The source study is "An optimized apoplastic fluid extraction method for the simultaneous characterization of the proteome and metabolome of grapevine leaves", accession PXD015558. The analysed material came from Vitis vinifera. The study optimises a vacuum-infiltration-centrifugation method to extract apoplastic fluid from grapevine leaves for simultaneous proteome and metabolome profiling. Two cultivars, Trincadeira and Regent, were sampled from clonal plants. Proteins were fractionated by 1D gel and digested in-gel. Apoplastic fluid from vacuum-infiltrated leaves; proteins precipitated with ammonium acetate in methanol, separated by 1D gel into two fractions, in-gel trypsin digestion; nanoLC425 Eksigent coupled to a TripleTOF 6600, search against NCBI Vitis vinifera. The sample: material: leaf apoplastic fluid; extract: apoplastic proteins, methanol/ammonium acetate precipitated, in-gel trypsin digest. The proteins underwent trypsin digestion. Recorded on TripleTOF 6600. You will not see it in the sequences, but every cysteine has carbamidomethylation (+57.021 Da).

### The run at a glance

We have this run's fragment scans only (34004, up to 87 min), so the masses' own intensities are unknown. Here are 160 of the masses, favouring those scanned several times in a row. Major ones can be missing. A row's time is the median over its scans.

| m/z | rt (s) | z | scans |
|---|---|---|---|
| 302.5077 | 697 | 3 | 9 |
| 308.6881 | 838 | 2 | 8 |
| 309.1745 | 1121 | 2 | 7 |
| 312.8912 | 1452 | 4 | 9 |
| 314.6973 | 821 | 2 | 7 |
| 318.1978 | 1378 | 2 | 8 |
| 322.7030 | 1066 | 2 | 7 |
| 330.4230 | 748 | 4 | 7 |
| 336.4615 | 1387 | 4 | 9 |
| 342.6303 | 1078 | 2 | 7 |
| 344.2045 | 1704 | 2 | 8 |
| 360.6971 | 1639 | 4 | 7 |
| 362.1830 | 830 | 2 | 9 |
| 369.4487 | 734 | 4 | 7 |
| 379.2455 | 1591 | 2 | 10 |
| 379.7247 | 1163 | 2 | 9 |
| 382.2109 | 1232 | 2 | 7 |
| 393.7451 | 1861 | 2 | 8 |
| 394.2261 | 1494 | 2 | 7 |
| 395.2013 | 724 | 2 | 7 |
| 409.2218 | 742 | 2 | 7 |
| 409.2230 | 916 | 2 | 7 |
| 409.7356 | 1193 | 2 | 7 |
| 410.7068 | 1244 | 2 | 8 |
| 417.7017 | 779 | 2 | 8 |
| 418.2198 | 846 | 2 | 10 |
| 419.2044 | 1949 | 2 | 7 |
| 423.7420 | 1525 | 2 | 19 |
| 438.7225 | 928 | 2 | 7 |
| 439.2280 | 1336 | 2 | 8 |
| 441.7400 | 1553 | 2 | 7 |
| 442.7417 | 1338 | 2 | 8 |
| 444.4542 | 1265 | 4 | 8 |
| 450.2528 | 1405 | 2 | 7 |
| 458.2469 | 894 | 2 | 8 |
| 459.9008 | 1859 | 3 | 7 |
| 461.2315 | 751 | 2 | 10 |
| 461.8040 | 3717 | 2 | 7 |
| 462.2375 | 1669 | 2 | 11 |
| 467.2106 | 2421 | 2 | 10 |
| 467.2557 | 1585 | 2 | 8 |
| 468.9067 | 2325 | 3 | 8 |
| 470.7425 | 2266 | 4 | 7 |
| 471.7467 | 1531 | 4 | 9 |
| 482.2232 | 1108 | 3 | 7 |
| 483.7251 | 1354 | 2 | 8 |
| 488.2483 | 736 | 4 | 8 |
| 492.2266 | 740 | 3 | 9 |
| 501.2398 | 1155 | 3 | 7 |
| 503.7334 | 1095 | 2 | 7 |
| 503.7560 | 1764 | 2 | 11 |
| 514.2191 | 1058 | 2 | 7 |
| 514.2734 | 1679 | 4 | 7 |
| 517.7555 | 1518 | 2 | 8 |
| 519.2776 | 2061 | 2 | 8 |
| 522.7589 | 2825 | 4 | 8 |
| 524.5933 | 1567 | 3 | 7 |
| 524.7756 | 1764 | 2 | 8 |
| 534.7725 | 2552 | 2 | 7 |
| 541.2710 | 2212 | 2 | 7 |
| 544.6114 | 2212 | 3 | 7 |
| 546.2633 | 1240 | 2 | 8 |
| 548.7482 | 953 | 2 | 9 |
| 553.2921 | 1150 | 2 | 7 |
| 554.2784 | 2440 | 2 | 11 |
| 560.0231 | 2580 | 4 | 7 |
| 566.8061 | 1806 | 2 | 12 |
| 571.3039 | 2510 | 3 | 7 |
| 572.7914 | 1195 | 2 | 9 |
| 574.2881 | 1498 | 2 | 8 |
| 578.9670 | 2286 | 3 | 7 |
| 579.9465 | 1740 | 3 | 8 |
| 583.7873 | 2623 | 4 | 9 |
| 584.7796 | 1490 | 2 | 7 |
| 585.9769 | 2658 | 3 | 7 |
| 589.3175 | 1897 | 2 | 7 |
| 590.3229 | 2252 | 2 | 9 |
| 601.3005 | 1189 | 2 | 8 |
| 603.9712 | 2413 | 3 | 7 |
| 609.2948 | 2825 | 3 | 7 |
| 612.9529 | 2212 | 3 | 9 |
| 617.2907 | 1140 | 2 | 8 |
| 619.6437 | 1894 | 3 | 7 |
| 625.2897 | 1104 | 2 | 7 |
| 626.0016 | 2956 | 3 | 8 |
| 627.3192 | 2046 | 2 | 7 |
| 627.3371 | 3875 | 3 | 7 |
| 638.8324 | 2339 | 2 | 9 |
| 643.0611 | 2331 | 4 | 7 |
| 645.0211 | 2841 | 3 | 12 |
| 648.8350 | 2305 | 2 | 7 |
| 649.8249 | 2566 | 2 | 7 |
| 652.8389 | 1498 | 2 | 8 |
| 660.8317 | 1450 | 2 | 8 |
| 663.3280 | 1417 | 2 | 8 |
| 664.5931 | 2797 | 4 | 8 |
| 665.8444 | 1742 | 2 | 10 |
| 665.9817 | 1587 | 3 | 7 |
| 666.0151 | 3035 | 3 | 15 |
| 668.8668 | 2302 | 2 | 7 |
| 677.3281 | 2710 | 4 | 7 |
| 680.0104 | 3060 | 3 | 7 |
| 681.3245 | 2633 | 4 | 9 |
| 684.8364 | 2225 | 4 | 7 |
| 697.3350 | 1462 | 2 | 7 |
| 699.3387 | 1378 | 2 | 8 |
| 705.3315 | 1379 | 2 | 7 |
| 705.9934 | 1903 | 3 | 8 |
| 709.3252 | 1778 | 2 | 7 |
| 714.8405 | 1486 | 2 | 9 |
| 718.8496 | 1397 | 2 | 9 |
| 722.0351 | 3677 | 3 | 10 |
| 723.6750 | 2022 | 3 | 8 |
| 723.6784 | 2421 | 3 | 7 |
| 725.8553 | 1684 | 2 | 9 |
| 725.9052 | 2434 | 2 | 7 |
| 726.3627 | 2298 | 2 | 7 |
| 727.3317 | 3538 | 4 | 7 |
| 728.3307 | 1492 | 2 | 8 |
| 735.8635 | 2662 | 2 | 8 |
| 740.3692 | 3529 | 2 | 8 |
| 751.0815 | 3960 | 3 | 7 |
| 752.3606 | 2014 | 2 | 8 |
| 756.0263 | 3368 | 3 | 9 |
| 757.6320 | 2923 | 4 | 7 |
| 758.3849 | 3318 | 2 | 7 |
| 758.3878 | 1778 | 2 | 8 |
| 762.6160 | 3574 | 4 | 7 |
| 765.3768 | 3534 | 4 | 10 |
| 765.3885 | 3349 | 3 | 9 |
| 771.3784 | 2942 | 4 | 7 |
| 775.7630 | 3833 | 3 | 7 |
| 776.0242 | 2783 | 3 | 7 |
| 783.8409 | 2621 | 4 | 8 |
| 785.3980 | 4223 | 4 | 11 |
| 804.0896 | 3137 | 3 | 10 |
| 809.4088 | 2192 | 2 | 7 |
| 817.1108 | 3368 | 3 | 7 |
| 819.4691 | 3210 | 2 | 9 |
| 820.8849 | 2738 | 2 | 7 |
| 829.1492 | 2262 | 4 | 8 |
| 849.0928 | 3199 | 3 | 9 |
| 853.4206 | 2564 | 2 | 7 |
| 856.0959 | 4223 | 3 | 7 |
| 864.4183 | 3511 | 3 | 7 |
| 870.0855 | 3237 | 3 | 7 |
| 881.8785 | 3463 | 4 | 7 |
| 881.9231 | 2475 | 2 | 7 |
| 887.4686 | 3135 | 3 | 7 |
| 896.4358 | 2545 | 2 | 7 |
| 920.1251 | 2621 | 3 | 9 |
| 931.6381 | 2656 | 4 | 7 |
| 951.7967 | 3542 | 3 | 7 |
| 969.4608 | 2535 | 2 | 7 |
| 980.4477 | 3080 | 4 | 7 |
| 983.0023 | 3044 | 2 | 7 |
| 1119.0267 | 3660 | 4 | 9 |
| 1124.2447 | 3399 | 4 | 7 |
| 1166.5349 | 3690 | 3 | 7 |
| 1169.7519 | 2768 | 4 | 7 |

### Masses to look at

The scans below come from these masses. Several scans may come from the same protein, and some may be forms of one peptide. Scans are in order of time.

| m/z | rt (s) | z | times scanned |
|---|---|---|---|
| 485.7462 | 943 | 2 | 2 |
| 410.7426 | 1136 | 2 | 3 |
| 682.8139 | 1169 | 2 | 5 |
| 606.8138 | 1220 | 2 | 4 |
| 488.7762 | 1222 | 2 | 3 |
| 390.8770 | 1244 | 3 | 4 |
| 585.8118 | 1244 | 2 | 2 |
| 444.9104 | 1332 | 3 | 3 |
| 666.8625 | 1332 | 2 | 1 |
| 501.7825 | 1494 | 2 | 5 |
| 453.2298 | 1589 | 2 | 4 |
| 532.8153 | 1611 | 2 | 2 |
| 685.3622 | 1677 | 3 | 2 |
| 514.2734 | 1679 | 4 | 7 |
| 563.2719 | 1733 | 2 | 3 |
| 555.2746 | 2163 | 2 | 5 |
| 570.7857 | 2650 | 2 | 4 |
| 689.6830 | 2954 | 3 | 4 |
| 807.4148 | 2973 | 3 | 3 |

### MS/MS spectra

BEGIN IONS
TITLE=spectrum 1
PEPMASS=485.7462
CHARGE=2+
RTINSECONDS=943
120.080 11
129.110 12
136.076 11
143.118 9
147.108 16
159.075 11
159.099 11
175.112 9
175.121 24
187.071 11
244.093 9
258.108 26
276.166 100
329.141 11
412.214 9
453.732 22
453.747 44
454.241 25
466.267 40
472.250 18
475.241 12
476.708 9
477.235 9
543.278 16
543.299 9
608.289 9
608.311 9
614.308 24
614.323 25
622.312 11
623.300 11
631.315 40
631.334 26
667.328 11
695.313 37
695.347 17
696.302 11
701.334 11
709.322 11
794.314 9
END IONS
Proposed peptide: GEAVAAAPER, strong, 90%
Source protein: a variant or close relative of Pectinesterase (VIT_11s0016g00290, F6HGZ1)
Ions assigned: {"Imm-R": 129.110, "a2": 159.075, "y1": 175.121, "b2": 187.071, "b3": 258.108, "y4-18": 454.241, "y4": 472.250, "p-17^2": 477.235, "y5": 543.278, "y6": 614.323, "b8": 667.328}

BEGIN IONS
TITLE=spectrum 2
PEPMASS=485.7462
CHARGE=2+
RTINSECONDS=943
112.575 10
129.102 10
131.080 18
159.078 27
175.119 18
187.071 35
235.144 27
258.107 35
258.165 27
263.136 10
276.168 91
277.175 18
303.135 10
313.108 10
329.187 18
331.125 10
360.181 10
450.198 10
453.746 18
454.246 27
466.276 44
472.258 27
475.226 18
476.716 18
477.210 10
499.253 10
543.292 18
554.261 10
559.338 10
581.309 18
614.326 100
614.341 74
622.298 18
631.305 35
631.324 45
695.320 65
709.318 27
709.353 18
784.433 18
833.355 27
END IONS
The same precursor as scan 1 and at about the same time. Recurring here: scan 1's b2, b3, y1, y4, y5 and y6.
Proposed peptide: GEAVAAAPER, strong, 90%
Source protein: a variant or close relative of Pectinesterase (VIT_11s0016g00290, F6HGZ1)
Ions assigned: {"a2": 159.078, "y1": 175.119, "b2": 187.071, "b3": 258.107, "y4-18": 454.246, "y4": 472.258, "b6": 499.253, "y5": 543.292, "y6": 614.326, "y8": 784.433}

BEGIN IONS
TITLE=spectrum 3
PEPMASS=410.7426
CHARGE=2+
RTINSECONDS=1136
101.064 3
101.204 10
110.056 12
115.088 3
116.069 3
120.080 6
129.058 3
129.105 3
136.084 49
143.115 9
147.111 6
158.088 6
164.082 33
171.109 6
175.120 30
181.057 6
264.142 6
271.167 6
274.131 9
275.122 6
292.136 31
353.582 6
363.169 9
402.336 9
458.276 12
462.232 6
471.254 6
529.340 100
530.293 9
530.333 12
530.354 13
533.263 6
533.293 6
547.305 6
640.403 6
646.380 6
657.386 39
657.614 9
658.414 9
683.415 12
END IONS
Proposed peptide: [+26.0157]-HQAVALR, moderate, 80%
Source protein: Pectinesterase (VIT_11s0016g00290, F6HGZ1), if the peptide is right
Ions assigned: {"a1": 136.084, "internal AV-28": 143.115, "y1-17": 158.088, "b1": 164.082, "internal AV": 171.109, "y1": 175.120, "a2": 264.142, "y2-17": 271.167, "b2-18": 274.131, "b2-17": 275.122, "b2": 292.136, "b3": 363.169, "b4": 462.232, "y5": 529.340, "b5": 533.293, "y6-17": 640.403, "b6": 646.380, "y6": 657.386}

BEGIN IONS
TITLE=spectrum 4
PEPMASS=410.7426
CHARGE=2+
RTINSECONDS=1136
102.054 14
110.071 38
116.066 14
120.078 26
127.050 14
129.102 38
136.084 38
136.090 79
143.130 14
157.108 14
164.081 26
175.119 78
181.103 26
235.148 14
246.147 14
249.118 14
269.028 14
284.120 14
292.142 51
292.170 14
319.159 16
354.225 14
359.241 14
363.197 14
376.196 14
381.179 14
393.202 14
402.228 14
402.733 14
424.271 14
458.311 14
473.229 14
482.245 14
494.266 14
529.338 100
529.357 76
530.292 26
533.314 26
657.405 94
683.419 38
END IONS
Proposed peptide: [+26.0157]-HQAVALR, moderate, 80%
Source protein: Pectinesterase (VIT_11s0016g00290, F6HGZ1), if the peptide is right
Ions assigned: {"Imm-H": 110.071, "a1": 136.090, "y1-18": 157.108, "b1": 164.081, "y1": 175.119, "b2": 292.142, "y3": 359.241, "p-17^2": 402.228, "p-17^2 13C": 402.733, "y4": 458.311, "y5": 529.338, "y6": 657.405}

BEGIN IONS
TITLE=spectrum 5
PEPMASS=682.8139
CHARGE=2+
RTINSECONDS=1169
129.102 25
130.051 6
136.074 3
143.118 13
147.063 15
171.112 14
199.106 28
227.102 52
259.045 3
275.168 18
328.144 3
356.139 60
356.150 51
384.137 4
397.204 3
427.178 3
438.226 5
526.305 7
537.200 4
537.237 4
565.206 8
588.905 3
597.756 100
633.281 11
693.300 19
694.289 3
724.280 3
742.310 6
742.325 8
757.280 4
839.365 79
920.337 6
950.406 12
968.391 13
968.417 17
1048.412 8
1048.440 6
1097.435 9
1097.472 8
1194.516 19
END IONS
Proposed peptide: VAPEEPGSCYKQ, very strong, 99%
Source protein: Beta-hexosaminidase (VitviT2T_010543, A0ABY9C923)
Ions assigned: {"y1-17": 130.051, "Imm-Y": 136.074, "a2": 143.118, "b2": 171.112, "internal PE-28": 199.106, "internal PE": 227.102, "y2": 275.168, "internal PEE": 356.139, "b4": 397.204, "internal APEE": 427.178, "y3": 438.226, "internal PGSCY": 565.206, "y10^2": 597.756, "y11^2": 633.281, "internal PGSCYK": 693.300, "y6-18": 724.280, "y6": 742.325, "y7": 839.365, "y8-18": 950.406, "y8": 968.417, "y9": 1097.472, "y10": 1194.516}

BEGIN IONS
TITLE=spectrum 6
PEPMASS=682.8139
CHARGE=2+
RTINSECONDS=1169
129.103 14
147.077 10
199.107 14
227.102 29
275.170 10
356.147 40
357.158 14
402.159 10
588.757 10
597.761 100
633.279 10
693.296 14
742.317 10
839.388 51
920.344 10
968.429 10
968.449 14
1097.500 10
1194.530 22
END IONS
The same precursor as scan 5 and at about the same time. Shared peaks include scan 5's y2, y6, y8, y10, y10^2 and y11^2.
Proposed peptide: VAPEEPGSCYKQ, very strong, 99%
Source protein: Beta-hexosaminidase (VitviT2T_010543, A0ABY9C923)
Ions assigned: {"y1": 147.077, "internal PE-28": 199.107, "internal PE": 227.102, "y2": 275.170, "internal PEE": 356.147, "y10-18^2": 588.757, "y10^2": 597.761, "y11^2": 633.279, "internal PGSCYK": 693.296, "y6": 742.317, "y7": 839.388, "y8": 968.429, "y9": 1097.500, "y10": 1194.530}

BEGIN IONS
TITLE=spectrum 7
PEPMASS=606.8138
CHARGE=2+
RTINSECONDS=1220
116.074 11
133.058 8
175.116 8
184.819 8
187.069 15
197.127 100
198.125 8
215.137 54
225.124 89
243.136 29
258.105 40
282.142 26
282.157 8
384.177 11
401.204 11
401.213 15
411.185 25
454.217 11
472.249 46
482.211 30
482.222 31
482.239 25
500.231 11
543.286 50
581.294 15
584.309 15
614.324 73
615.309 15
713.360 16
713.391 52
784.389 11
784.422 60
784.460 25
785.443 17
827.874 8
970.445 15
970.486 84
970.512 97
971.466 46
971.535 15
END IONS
Proposed peptide: none found

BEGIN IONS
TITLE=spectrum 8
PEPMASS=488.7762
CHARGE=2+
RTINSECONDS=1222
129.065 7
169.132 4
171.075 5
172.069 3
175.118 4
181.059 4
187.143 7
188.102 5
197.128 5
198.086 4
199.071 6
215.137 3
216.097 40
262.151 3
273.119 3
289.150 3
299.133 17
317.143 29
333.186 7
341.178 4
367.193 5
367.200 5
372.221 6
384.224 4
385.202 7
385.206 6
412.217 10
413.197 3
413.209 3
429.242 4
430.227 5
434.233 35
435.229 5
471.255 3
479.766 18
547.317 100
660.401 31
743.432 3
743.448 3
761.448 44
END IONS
Proposed peptide: TNTIITASR, very strong, 99%
Source protein: Pectinesterase (VIT_11s0016g00290, F6HGZ1)
Ions assigned: {"y1": 175.118, "internal TI-28": 187.143, "a2": 188.102, "internal TI-18": 197.128, "b2-18": 198.086, "b2-17": 199.071, "internal TI": 215.137, "b2": 216.097, "y2": 262.151, "a3": 289.150, "b3-18": 299.133, "b3": 317.143, "y3": 333.186, "y7-18^2": 372.221, "b4-18": 412.217, "b4-17": 413.197, "y8-18^2": 429.242, "b4": 430.227, "y4": 434.233, "p-18^2": 479.766, "y5": 547.317, "y6": 660.401, "y7-18": 743.432, "y7": 761.448}

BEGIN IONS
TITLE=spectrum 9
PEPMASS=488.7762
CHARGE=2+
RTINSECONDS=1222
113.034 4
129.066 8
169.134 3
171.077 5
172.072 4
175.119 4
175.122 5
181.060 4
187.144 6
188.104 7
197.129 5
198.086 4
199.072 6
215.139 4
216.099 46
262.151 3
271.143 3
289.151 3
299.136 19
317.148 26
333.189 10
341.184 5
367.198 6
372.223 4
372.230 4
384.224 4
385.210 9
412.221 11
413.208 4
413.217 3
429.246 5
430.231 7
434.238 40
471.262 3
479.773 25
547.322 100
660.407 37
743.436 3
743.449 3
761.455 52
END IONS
The same precursor as scan 8 and at about the same time. Recurring here: that scan's b4, y1, y2, y3, y4, y5, y6 and y7.
Proposed peptide: TNTIITASR, very strong, 99%
Source protein: Pectinesterase (VIT_11s0016g00290, F6HGZ1)
Ions assigned: {"y1": 175.119, "internal TI-28": 187.144, "a2": 188.104, "internal TI-18": 197.129, "b2-18": 198.086, "b2-17": 199.072, "internal TI": 215.139, "b2": 216.099, "y2": 262.151, "a3": 289.151, "b3-18": 299.136, "b3": 317.148, "y3": 333.189, "y7-18^2": 372.223, "b4-18": 412.221, "b4-17": 413.208, "b4-18 13C": 413.217, "y8-18^2": 429.246, "b4": 430.231, "y4": 434.238, "p-18^2": 479.773, "y5": 547.322, "y6": 660.407, "y7": 761.455}

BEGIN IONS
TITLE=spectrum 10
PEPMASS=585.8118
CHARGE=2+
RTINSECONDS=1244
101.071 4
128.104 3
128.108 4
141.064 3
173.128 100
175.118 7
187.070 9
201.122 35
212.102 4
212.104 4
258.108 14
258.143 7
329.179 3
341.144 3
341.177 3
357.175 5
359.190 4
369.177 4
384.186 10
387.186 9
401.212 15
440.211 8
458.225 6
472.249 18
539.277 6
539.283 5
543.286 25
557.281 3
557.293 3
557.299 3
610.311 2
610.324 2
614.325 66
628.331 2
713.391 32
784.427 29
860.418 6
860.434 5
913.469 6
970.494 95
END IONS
Relative to scan 1, this peptide measures about 200.13 Da heavier. Shared peaks include that scan's y1, y4, y5 and y6.
Proposed peptide: TVGEAVAAAPER, very strong, 99%
Source protein: a variant or close relative of Pectinesterase (VIT_11s0016g00290, F6HGZ1)
Ions assigned: {"a2": 173.128, "y1": 175.118, "internal GE": 187.070, "b2": 201.122, "internal GEA": 258.108, "b3": 258.143, "internal VGEA": 357.175, "a4": 359.190, "b4-18": 369.177, "y3-17": 384.186, "b4": 387.186, "y3": 401.212, "b5-18": 440.211, "b5": 458.225, "y4": 472.249, "b6-18": 539.283, "y5": 543.286, "b6": 557.293, "y6": 614.325, "b7": 628.331, "y7": 713.391, "y8": 784.427, "y9": 913.469, "y10": 970.494}

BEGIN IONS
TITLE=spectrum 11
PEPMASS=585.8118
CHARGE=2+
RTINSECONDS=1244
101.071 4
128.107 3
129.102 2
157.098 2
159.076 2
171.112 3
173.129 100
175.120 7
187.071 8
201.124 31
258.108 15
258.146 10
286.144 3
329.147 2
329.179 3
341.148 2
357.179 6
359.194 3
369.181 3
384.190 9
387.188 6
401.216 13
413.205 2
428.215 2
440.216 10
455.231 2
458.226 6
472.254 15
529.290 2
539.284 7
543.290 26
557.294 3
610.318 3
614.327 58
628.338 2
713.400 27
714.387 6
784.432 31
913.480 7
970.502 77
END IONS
Same precursor as scan 10 and at about the same time. The peaks in common include that scan's y3, y4, y5, y6, y7, y8, y9 and y10.
Proposed peptide: TVGEAVAAAPER, very strong, 99%
Source protein: a variant or close relative of Pectinesterase (VIT_11s0016g00290, F6HGZ1)
Ions assigned: {"internal VG-28": 129.102, "internal VG": 157.098, "internal GE-28": 159.076, "internal AV": 171.112, "a2": 173.129, "y1": 175.120, "internal GE": 187.071, "b2": 201.124, "internal GEA": 258.108, "b3": 258.146, "internal VGE": 286.144, "internal VGEA": 357.179, "a4": 359.194, "b4-18": 369.181, "y3-17": 384.190, "b4": 387.188, "y3": 401.216, "b5-18": 440.216, "y4-17": 455.231, "b5": 458.226, "y4": 472.254, "b6-18": 539.284, "y5": 543.290, "b6": 557.294, "b7-18": 610.318, "y6": 614.327, "b7": 628.338, "y7": 713.400, "y8": 784.432, "y9": 913.480, "y10": 970.502}

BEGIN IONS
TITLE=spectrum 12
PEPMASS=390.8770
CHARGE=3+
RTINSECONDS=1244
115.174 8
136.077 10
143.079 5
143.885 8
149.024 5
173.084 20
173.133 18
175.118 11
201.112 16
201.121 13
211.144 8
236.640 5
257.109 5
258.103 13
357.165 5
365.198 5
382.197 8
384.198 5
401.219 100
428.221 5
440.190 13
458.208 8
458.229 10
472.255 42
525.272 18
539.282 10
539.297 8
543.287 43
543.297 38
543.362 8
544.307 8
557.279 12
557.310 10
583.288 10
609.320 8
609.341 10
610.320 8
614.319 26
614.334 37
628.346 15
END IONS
Same neutral mass as scan 10, at another charge and at about the same time. Shared peaks include that scan's b5, b6, b7, y1, y3, y4, y5 and y6.
Proposed peptide: TVGEAVAAAPER, very strong, 99%
Source protein: a variant or close relative of Pectinesterase (VIT_11s0016g00290, F6HGZ1)
Ions assigned: {"internal AA": 143.079, "a2": 173.133, "y1": 175.118, "y3^2": 201.112, "b2": 201.121, "y3-17": 384.198, "y3": 401.219, "b5": 458.229, "y4": 472.255, "y5-18": 525.272, "b6-18": 539.282, "y5": 543.287, "b6": 557.279, "b7-18": 610.320, "y6": 614.319, "b7": 628.346}

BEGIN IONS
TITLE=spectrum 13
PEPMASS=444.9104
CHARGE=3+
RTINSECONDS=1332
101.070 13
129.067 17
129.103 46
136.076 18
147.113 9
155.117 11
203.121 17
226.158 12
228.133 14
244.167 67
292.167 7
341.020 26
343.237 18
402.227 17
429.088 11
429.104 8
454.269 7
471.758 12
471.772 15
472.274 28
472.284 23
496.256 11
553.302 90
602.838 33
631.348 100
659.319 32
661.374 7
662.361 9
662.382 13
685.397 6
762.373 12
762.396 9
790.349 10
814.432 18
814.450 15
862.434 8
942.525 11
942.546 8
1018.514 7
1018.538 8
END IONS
Proposed peptide: AGVYKENVEVPK, very strong, 99%
Source protein: Pectinesterase (VIT_11s0016g00290, F6HGZ1)
Ions assigned: {"a2": 101.070, "b2": 129.067, "y1-18": 129.103, "Imm-Y": 136.076, "y1": 147.113, "y2-18": 226.158, "b3": 228.133, "y2": 244.167, "internal YK": 292.167, "y3": 343.237, "y10^3": 402.227, "y4-18": 454.269, "y8^2": 471.772, "y4": 472.274, "y9^2": 553.302, "y10^2": 602.838, "y11^2": 631.348, "y6": 685.397, "b7": 762.373, "y7": 814.432, "y8": 942.525}

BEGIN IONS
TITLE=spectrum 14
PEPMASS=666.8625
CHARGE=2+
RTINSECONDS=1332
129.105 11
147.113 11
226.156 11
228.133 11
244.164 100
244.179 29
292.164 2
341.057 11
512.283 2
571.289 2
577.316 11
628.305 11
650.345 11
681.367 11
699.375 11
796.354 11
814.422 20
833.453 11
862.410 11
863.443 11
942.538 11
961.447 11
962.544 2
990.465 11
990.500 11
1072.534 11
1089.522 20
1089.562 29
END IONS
Same neutral mass as scan 13, in a different charge state and at about the same time. Shared peaks include scan 13's b3, y1, y2, y7 and y8.
Proposed peptide: AGVYKENVEVPK, very strong, 99%
Source protein: Pectinesterase (VIT_11s0016g00290, F6HGZ1)
Ions assigned: {"y1-18": 129.105, "y1": 147.113, "y2-18": 226.156, "b3": 228.133, "y2": 244.164, "internal YK": 292.164, "y7": 814.422, "y8": 942.538, "b9": 990.500, "b10-17": 1072.534, "b10": 1089.562}

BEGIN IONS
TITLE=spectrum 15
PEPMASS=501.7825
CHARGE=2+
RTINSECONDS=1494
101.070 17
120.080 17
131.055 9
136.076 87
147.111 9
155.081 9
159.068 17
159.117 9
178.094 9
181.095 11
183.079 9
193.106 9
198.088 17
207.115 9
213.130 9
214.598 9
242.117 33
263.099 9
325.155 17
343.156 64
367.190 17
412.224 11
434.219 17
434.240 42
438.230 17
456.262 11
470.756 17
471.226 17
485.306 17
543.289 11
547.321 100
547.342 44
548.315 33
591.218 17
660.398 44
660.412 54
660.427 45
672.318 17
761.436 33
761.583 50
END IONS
Compared with scan 8, this peptide measures about 26.01 Da heavier. Shared peaks include that scan's y4, y5, y6 and y7. Shifted by that mass: that scan's b2 to 242.117, b3 to 343.156.
Proposed peptide: [+26.0157]-TNTIITASR, strong, 85%
Source protein: Pectinesterase (VIT_11s0016g00290, F6HGZ1)
Ions assigned: {"b2": 242.117, "b3-18": 325.155, "b3": 343.156, "y4": 434.240, "b4-18": 438.230, "b4": 456.262, "y5": 547.321, "y5 13C": 548.315, "y6": 660.398, "y7": 761.436}

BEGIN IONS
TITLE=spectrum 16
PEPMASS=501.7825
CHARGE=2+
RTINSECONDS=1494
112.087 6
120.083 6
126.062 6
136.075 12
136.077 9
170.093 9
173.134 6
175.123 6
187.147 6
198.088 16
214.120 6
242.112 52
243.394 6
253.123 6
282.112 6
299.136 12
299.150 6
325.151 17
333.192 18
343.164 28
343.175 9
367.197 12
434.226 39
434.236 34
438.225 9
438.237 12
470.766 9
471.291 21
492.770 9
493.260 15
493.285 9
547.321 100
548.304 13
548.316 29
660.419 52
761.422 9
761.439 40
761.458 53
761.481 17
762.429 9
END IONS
The same precursor as scan 15 and at about the same time. Recurring here: scan 15's b2, b3, y4 and y5.
Proposed peptide: [+26.0157]-TNTIITASR, weak, 60%
Source protein: Pectinesterase (VIT_11s0016g00290, F6HGZ1), if the peptide is right
Ions assigned: {"Imm-R-17": 112.087, "y1": 175.123, "a2": 214.120, "b2": 242.112, "b3-18": 325.151, "y3": 333.192, "b3": 343.164, "y4": 434.236, "y8^2": 438.237, "p-18^2": 492.770, "p-17^2": 493.260, "y5": 547.321, "y5 13C": 548.316, "y6": 660.419, "y7": 761.458}

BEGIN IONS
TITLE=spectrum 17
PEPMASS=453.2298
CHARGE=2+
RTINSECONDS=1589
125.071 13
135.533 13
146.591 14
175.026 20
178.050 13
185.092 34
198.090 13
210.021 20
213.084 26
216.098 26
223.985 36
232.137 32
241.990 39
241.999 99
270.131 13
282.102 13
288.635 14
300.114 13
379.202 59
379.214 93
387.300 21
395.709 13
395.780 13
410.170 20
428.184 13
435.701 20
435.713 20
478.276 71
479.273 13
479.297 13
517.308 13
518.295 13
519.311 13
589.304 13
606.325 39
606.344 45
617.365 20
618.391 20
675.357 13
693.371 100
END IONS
Proposed peptide: DPSQVFGR, very strong, 99%
Source protein: Beta-hexosaminidase (VitviT2T_010543, A0ABY9C923)
Ions assigned: {"a2": 185.092, "internal SQ-18": 198.090, "b2": 213.084, "internal SQ": 216.098, "y2": 232.137, "b3-18": 282.102, "b3": 300.114, "y3": 379.214, "y7^2": 395.709, "b4-18": 410.170, "b4": 428.184, "y4": 478.276, "y4 13C": 479.273, "y5-17": 589.304, "y5": 606.344, "y6-18": 675.357, "y6": 693.371}

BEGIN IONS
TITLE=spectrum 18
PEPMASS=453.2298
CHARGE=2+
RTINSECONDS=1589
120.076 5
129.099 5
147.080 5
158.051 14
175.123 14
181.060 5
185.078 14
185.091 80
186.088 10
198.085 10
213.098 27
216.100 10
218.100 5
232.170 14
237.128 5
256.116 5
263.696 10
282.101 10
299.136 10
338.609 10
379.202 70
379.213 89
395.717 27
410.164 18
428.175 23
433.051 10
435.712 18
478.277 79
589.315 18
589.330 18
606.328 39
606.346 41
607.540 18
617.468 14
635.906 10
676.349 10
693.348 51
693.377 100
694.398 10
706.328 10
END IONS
The same precursor as scan 17 and at about the same time. The peaks in common include scan 17's b4, y3, y4, y6 and y7^2.
Proposed peptide: DPSQVFGR, very strong, 99%
Source protein: Beta-hexosaminidase (VitviT2T_010543, A0ABY9C923)
Ions assigned: {"y1": 175.123, "a2": 185.091, "internal SQ-18": 198.085, "internal SQ": 216.100, "b3-18": 282.101, "y3": 379.213, "y7^2": 395.717, "b4-18": 410.164, "b4": 428.175, "y4": 478.277, "y5-17": 589.315, "y5": 606.328, "y6-17": 676.349, "y6": 693.377}

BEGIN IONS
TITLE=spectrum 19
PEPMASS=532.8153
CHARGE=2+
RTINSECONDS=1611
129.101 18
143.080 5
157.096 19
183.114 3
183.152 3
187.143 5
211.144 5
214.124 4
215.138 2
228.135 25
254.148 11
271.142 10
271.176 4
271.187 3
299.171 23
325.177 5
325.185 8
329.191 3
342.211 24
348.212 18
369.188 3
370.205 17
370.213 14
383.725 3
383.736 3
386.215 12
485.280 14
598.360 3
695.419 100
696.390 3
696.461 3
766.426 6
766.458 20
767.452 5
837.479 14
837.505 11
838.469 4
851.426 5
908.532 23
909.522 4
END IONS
Proposed peptide: GVAAAPLVGPGR, very strong, 99%
Source protein: Beta-hexosaminidase (VitviT2T_010543, A0ABY9C923)
Ions assigned: {"a2": 129.101, "internal AA": 143.080, "b2": 157.096, "internal PL-28": 183.152, "internal PL": 211.144, "b3": 228.135, "internal VGP": 254.148, "a4": 271.176, "b4": 299.171, "y3": 329.191, "a5": 342.211, "y7^2": 348.212, "y4-17": 369.188, "b5": 370.205, "y8^2": 383.736, "y4": 386.215, "y5": 485.280, "y6": 598.360, "y7": 695.419, "y8": 766.458, "y8 13C": 767.452, "y9": 837.505, "y10": 908.532, "y10 13C": 909.522}

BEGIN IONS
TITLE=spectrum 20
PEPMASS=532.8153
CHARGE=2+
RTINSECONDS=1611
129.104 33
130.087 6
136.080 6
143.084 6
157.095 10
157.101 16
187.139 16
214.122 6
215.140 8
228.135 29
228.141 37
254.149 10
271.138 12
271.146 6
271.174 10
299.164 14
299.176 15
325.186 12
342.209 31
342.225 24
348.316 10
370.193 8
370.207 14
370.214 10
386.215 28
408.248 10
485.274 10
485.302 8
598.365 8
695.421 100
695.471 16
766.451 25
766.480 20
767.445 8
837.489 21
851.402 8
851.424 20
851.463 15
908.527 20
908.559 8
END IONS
The same precursor as scan 19 and at about the same time. The peaks in common include scan 19's b5, y4, y5, y6, y7, y8, y9 and y10.
Proposed peptide: GVAAAPLVGPGR, very strong, 99%
Source protein: Beta-hexosaminidase (VitviT2T_010543, A0ABY9C923)
Ions assigned: {"a2": 129.104, "internal AA": 143.084, "b2": 157.095, "internal AAA": 214.122, "b3": 228.135, "internal VGP": 254.149, "a4": 271.174, "b4": 299.176, "a5": 342.209, "b5": 370.207, "y4": 386.215, "y5": 485.274, "y6": 598.365, "y7": 695.421, "y8": 766.451, "y8 13C": 767.445, "y9": 837.489, "y10": 908.527}

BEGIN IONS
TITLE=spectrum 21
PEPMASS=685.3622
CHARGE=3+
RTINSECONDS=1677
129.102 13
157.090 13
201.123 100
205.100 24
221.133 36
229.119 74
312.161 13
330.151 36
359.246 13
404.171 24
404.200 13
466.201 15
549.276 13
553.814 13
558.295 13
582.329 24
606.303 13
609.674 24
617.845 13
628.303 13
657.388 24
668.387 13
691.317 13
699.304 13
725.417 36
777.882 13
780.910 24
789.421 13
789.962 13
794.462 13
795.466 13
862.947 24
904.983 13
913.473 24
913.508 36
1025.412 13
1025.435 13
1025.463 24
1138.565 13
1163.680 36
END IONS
Proposed peptide: DITFQNTAGPSKHQAVALR, very strong, 99%
Source protein: Pectinesterase (VIT_11s0016g00290, F6HGZ1)
Ions assigned: {"a2": 201.123, "b2": 229.119, "b3-18": 312.161, "b3": 330.151, "y3": 359.246, "y10^2": 553.814, "y11^2": 582.329, "y12^2": 617.845, "y6": 657.388, "y13^2": 668.387, "y14^2": 725.417, "y15-17^2": 780.910, "y15^2": 789.421, "y7": 794.462, "y7 13C": 795.466, "y16^2": 862.947, "y17-17^2": 904.983, "y17^2": 913.473, "y11": 1163.680}

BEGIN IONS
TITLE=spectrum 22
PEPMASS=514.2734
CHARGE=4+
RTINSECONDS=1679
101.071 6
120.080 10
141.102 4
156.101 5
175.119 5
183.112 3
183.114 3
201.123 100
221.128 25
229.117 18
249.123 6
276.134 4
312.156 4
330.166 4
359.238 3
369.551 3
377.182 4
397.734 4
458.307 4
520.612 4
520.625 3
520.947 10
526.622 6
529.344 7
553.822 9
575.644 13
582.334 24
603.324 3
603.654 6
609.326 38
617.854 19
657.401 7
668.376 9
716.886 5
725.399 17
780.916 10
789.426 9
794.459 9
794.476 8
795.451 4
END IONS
Same neutral mass as scan 21, at another charge and at about the same time. Recurring here: that scan's y3, y6, y7, y10^2, y11^2, y12^2, y13^2 and y15^2.
Proposed peptide: DITFQNTAGPSKHQAVALR, very strong, 99%
Source protein: Pectinesterase (VIT_11s0016g00290, F6HGZ1)
Ions assigned: {"Imm-Q": 101.071, "Imm-F": 120.080, "y1": 175.119, "a2": 201.123, "internal TF-28": 221.128, "b2": 229.117, "internal TF": 249.123, "internal FQ": 276.134, "b3-18": 312.156, "b3": 330.166, "y3": 359.238, "y10^3": 369.551, "internal TFQ": 377.182, "y7^2": 397.734, "y4": 458.307, "y15^3": 526.622, "y5": 529.344, "y10^2": 553.822, "y16^3": 575.644, "y11^2": 582.334, "y17^3": 609.326, "y12^2": 617.854, "y6": 657.401, "y13^2": 668.376, "y14-17^2": 716.886, "y14^2": 725.399, "y15-17^2": 780.916, "y15^2": 789.426, "y7": 794.459, "y7 13C": 795.451}

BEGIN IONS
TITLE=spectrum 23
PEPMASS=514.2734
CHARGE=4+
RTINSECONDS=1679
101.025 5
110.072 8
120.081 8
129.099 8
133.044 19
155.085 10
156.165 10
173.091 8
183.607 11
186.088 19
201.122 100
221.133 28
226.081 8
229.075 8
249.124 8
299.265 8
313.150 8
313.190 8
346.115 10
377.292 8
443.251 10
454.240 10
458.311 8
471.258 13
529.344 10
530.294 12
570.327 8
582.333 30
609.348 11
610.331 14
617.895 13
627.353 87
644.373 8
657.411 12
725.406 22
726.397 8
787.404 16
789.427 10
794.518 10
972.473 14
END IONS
Same precursor as scan 22 and at about the same time. Recurring here: scan 22's y4, y5, y6, y11^2, y14^2 and y15^2.
Proposed peptide: DITFQNTAGPSKHQAVALR, strong, 90%
Source protein: Pectinesterase (VIT_11s0016g00290, F6HGZ1)
Ions assigned: {"Imm-H": 110.072, "Imm-F": 120.081, "a2": 201.122, "internal AGPS": 313.150, "internal PSK": 313.190, "y4": 458.311, "y5": 529.344, "y11^2": 582.333, "y17^3": 609.348, "b18^3": 627.353, "y6": 657.411, "y14^2": 725.406, "y15^2": 789.427}

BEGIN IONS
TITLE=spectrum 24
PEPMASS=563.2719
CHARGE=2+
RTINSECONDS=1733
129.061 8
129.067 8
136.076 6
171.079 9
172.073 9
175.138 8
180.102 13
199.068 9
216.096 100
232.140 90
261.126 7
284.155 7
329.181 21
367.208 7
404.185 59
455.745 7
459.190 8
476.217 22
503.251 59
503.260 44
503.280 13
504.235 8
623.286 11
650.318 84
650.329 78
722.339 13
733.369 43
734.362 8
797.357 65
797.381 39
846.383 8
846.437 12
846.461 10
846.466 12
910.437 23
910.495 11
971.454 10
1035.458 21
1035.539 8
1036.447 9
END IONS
Proposed peptide: TNIM[+15.9949]FVGDGR, very strong, 99%
Source protein: Pectinesterase (VIT_11s0016g00290, F6HGZ1)
Ions assigned: {"b2-17": 199.068, "b2": 216.096, "y2": 232.140, "internal IM[+15.9949]": 261.126, "b3": 329.181, "y4": 404.185, "b4-17": 459.190, "b4": 476.217, "y5": 503.260, "y9-17^2": 504.235, "b5": 623.286, "y6": 650.329, "b6": 722.339, "y7-64": 733.369, "y7-64 13C": 734.362, "y7": 797.357, "y8-64": 846.437, "y8": 910.437}

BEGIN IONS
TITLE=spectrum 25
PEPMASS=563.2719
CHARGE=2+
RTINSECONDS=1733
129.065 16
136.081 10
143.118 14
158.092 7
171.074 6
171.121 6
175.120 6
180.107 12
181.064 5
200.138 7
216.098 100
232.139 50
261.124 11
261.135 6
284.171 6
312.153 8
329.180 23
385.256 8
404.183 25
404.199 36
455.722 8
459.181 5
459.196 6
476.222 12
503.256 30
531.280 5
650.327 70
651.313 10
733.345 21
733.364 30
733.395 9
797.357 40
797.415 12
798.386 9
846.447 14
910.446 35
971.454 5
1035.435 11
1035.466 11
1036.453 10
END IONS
Same precursor as scan 24 and at about the same time. The peaks in common include that scan's b3, b4, y2, y4, y5, y6, y7 and y8.
Proposed peptide: TNIM[+15.9949]FVGDGR, very strong, 99%
Source protein: Pectinesterase (VIT_11s0016g00290, F6HGZ1)
Ions assigned: {"y1-17": 158.092, "y1": 175.120, "b2": 216.098, "y2": 232.139, "internal IM[+15.9949]": 261.124, "b3-17": 312.153, "b3": 329.180, "y4": 404.183, "y8^2": 455.722, "b4-17": 459.196, "b4": 476.222, "y5": 503.256, "p-64^2": 531.280, "y6": 650.327, "y7-64": 733.364, "y7": 797.357, "y8-64": 846.447, "y8": 910.446}

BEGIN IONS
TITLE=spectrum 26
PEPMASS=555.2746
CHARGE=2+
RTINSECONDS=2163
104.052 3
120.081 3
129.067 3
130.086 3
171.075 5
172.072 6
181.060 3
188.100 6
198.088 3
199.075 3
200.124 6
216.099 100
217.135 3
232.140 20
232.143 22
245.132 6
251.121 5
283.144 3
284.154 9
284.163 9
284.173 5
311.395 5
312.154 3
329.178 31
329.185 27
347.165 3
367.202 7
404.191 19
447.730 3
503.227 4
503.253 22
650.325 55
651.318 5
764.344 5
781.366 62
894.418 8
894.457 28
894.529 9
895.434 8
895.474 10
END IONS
Compared with scan 24, this peptide measures about 15.99 Da lighter. Shared peaks include that scan's b2, b3, y2, y4, y5 and y6. Moved by the same mass: scan 24's y7 to 781.366, y8 to 894.457.
Proposed peptide: TNIMFVGDGR, very strong, 99%
Source protein: Pectinesterase (VIT_11s0016g00290, F6HGZ1)
Ions assigned: {"Imm-M": 104.052, "Imm-F": 120.081, "a2": 188.100, "b2-18": 198.088, "b2-17": 199.075, "b2": 216.099, "internal IM-28": 217.135, "y2": 232.140, "internal IM": 245.132, "b3-17": 312.154, "b3": 329.185, "y3": 347.165, "y4": 404.191, "y8^2": 447.730, "y5": 503.253, "y6": 650.325, "y6 13C": 651.318, "y7-17": 764.344, "y7": 781.366, "y8": 894.457, "y8 13C": 895.474}

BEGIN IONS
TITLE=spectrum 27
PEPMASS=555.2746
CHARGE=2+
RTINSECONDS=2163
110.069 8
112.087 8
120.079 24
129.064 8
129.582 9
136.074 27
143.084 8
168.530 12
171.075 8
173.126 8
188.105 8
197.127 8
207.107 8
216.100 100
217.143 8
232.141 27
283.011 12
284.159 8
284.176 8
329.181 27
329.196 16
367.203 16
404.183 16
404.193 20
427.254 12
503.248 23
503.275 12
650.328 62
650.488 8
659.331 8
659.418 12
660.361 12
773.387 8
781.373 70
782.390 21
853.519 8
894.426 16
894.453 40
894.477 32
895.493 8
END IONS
Same precursor as scan 26 and at about the same time. Recurring here: that scan's b2, b3, y2, y4, y5, y6, y7 and y8.
Proposed peptide: TNIMFVGDGR, very strong, 99%
Source protein: Pectinesterase (VIT_11s0016g00290, F6HGZ1)
Ions assigned: {"Imm-R-17": 112.087, "Imm-F": 120.079, "a2": 188.105, "b2": 216.100, "y2": 232.141, "b3": 329.181, "y4": 404.193, "y5": 503.248, "y6": 650.328, "y7": 781.373, "y8": 894.453}

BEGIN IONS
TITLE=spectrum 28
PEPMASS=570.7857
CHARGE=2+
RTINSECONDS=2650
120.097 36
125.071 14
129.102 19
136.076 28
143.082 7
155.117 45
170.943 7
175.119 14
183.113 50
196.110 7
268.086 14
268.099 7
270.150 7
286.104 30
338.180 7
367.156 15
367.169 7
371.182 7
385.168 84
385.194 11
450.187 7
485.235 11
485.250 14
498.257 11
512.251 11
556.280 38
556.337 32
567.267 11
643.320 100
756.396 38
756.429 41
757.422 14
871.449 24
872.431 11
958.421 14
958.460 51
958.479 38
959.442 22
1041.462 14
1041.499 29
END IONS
Proposed peptide: [+26.0157]-VGSDLSAFYR, moderate, 75%
Source protein: Pectinesterase (VIT_11s0016g00290, F6HGZ1), if the peptide is right
Ions assigned: {"Imm-Y": 136.076, "a2": 155.117, "y1": 175.119, "b2": 183.113, "b3": 270.150, "y2": 338.180, "b4-18": 367.156, "b4": 385.168, "y3": 485.250, "b5": 498.257, "y4": 556.280, "b6-18": 567.267, "y5": 643.320, "y6": 756.396, "y7": 871.449, "y8": 958.460}

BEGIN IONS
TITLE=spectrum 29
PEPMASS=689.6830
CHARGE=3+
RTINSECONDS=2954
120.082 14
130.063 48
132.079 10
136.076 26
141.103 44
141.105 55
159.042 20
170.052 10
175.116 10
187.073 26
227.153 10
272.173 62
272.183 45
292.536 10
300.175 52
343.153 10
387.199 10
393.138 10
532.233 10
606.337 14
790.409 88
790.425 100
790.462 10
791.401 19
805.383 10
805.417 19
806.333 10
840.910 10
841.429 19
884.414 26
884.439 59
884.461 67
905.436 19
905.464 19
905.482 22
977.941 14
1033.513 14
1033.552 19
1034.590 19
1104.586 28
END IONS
Proposed peptide: LWSAYDNLAKDPSQVFGR, very strong, 99%
Source protein: Beta-hexosaminidase (VitviT2T_010543, A0ABY9C923)
Ions assigned: {"Imm-F": 120.082, "Imm-Y": 136.076, "y1": 175.116, "a2": 272.173, "b2": 300.175, "b3": 387.199, "internal YDN": 393.138, "y5": 606.337, "y7": 790.425, "y14^2": 805.417, "y15^2": 840.910, "y16^2": 884.439, "y8": 905.436, "y9": 1033.552, "y10": 1104.586}

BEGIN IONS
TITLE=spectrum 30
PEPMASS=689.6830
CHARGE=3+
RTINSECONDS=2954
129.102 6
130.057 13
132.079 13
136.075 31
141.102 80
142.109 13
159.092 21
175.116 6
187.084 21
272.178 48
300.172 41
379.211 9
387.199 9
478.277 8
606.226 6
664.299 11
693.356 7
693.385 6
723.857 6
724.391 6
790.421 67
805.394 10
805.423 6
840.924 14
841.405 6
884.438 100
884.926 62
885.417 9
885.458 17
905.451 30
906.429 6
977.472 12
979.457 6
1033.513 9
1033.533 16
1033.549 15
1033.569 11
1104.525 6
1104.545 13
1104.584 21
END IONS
Same precursor as scan 29 and at about the same time. Shared peaks include that scan's b3, y1, y7, y8, y9, y10, y15^2 and y16^2.
Proposed peptide: LWSAYDNLAKDPSQVFGR, very strong, 99%
Source protein: Beta-hexosaminidase (VitviT2T_010543, A0ABY9C923)
Ions assigned: {"Imm-Y": 136.075, "Imm-W": 159.092, "y1": 175.116, "a2": 272.178, "b2": 300.172, "y3": 379.211, "b3": 387.199, "y4": 478.277, "y6": 693.356, "y13^2": 723.857, "y7": 790.421, "y14^2": 805.394, "y15^2": 840.924, "y16^2": 884.438, "y16^2 13C": 884.926, "y16^2 13C2": 885.417, "y8": 905.451, "y17^2": 977.472, "y9": 1033.549, "y10": 1104.584}

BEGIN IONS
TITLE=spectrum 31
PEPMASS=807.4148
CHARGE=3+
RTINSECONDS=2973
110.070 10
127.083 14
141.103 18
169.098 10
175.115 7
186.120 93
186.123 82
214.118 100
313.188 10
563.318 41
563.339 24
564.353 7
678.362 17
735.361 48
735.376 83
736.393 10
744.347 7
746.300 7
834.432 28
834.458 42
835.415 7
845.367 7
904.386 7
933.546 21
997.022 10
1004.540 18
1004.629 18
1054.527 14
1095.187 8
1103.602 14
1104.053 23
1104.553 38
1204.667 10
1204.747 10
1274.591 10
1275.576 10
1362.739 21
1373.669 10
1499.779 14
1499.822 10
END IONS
Proposed peptide: NVVDGSTTFHSATVAVVGDGFLAR, very strong, 99%
Source protein: Pectinesterase (VIT_11s0016g00290, F6HGZ1)
Ions assigned: {"Imm-H": 110.070, "y1": 175.115, "a2": 186.123, "b2": 214.118, "b3": 313.188, "y5": 563.339, "y6": 678.362, "b15-18^2": 735.361, "y7": 735.376, "b15^2": 744.347, "b17-18^2": 834.432, "y8": 834.458, "b9-17": 904.386, "y9": 933.546, "y20^2": 997.022, "y10": 1004.540, "y21^2": 1054.527, "y11": 1103.602, "y22^2": 1104.053, "y22^2 13C": 1104.553, "y12": 1204.667, "y14": 1362.739, "y15": 1499.779}

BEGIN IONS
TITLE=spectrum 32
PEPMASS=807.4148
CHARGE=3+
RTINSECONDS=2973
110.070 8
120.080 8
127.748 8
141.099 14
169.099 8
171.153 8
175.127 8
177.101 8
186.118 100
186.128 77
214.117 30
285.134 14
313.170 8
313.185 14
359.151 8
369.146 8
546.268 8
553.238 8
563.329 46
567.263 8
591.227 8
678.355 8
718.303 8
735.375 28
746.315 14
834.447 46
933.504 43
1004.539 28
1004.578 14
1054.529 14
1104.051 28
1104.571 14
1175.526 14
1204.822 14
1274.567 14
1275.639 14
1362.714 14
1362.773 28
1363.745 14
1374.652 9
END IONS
Same precursor as scan 31 and at about the same time. The peaks in common include scan 31's y5, y6, y7, y8, y10, y14, y21^2 and y22^2.
Proposed peptide: NVVDGSTTFHSATVAVVGDGFLAR, strong, 90%
Source protein: Pectinesterase (VIT_11s0016g00290, F6HGZ1)
Ions assigned: {"Imm-H": 110.070, "Imm-F": 120.080, "a2": 186.128, "b2": 214.117, "internal FH": 285.134, "b3": 313.185, "internal VDGS": 359.151, "y5": 563.329, "y6": 678.355, "y7": 735.375, "y8": 834.447, "y9": 933.504, "y10": 1004.539, "y21^2": 1054.529, "y22^2": 1104.051, "y14": 1362.714}

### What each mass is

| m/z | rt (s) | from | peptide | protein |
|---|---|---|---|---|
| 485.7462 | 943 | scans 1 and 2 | GEAVAAAPER | a variant or close relative of Pectinesterase (F6HGZ1) |
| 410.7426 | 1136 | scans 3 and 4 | [+26.0157]-HQAVALR (uncertain) | Pectinesterase (F6HGZ1), if the peptide is right |
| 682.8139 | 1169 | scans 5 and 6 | VAPEEPGSCYKQ | Beta-hexosaminidase (A0ABY9C923) |
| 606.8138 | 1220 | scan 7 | unknown | - |
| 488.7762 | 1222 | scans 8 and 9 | TNTIITASR | Pectinesterase (F6HGZ1) |
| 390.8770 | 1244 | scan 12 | TVGEAVAAAPER | a variant or close relative of Pectinesterase (F6HGZ1) |
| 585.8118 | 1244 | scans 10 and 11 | TVGEAVAAAPER | a variant or close relative of Pectinesterase (F6HGZ1) |
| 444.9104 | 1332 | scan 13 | AGVYKENVEVPK | Pectinesterase (F6HGZ1) |
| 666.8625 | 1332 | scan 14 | AGVYKENVEVPK | Pectinesterase (F6HGZ1) |
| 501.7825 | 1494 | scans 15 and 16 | [+26.0157]-TNTIITASR | Pectinesterase (F6HGZ1) |
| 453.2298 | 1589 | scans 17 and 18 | DPSQVFGR | Beta-hexosaminidase (A0ABY9C923) |
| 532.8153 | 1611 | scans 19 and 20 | GVAAAPLVGPGR | Beta-hexosaminidase (A0ABY9C923) |
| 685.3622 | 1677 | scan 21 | DITFQNTAGPSKHQAVALR | Pectinesterase (F6HGZ1) |
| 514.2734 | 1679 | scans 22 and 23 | DITFQNTAGPSKHQAVALR | Pectinesterase (F6HGZ1) |
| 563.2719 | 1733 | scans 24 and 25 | TNIM[+15.9949]FVGDGR | Pectinesterase (F6HGZ1) |
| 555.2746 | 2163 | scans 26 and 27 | TNIMFVGDGR | Pectinesterase (F6HGZ1) |
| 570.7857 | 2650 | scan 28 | [+26.0157]-VGSDLSAFYR (uncertain) | Pectinesterase (F6HGZ1), if the peptide is right |
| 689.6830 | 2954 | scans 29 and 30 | LWSAYDNLAKDPSQVFGR | Beta-hexosaminidase (A0ABY9C923) |
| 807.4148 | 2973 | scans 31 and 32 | NVVDGSTTFHSATVAVVGDGFLAR | Pectinesterase (F6HGZ1) |

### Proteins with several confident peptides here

- Scans 1, 2, 8, 9, 10, 11, 12, 13, 14, 15, 21, 22, 23, 24, 25, 26, 27, 31 and 32: 7 peptides of Pectinesterase (VIT_11s0016g00290, F6HGZ1) or of its close relatives. Scans 3, 4, 16 and 28 may belong here too.
- Scans 5, 6, 17, 18, 19, 20, 29 and 30: 4 peptides of Beta-hexosaminidase (VitviT2T_010543, A0ABY9C923). These scans cover residues 470-487 and 499-522 of its 522 residues.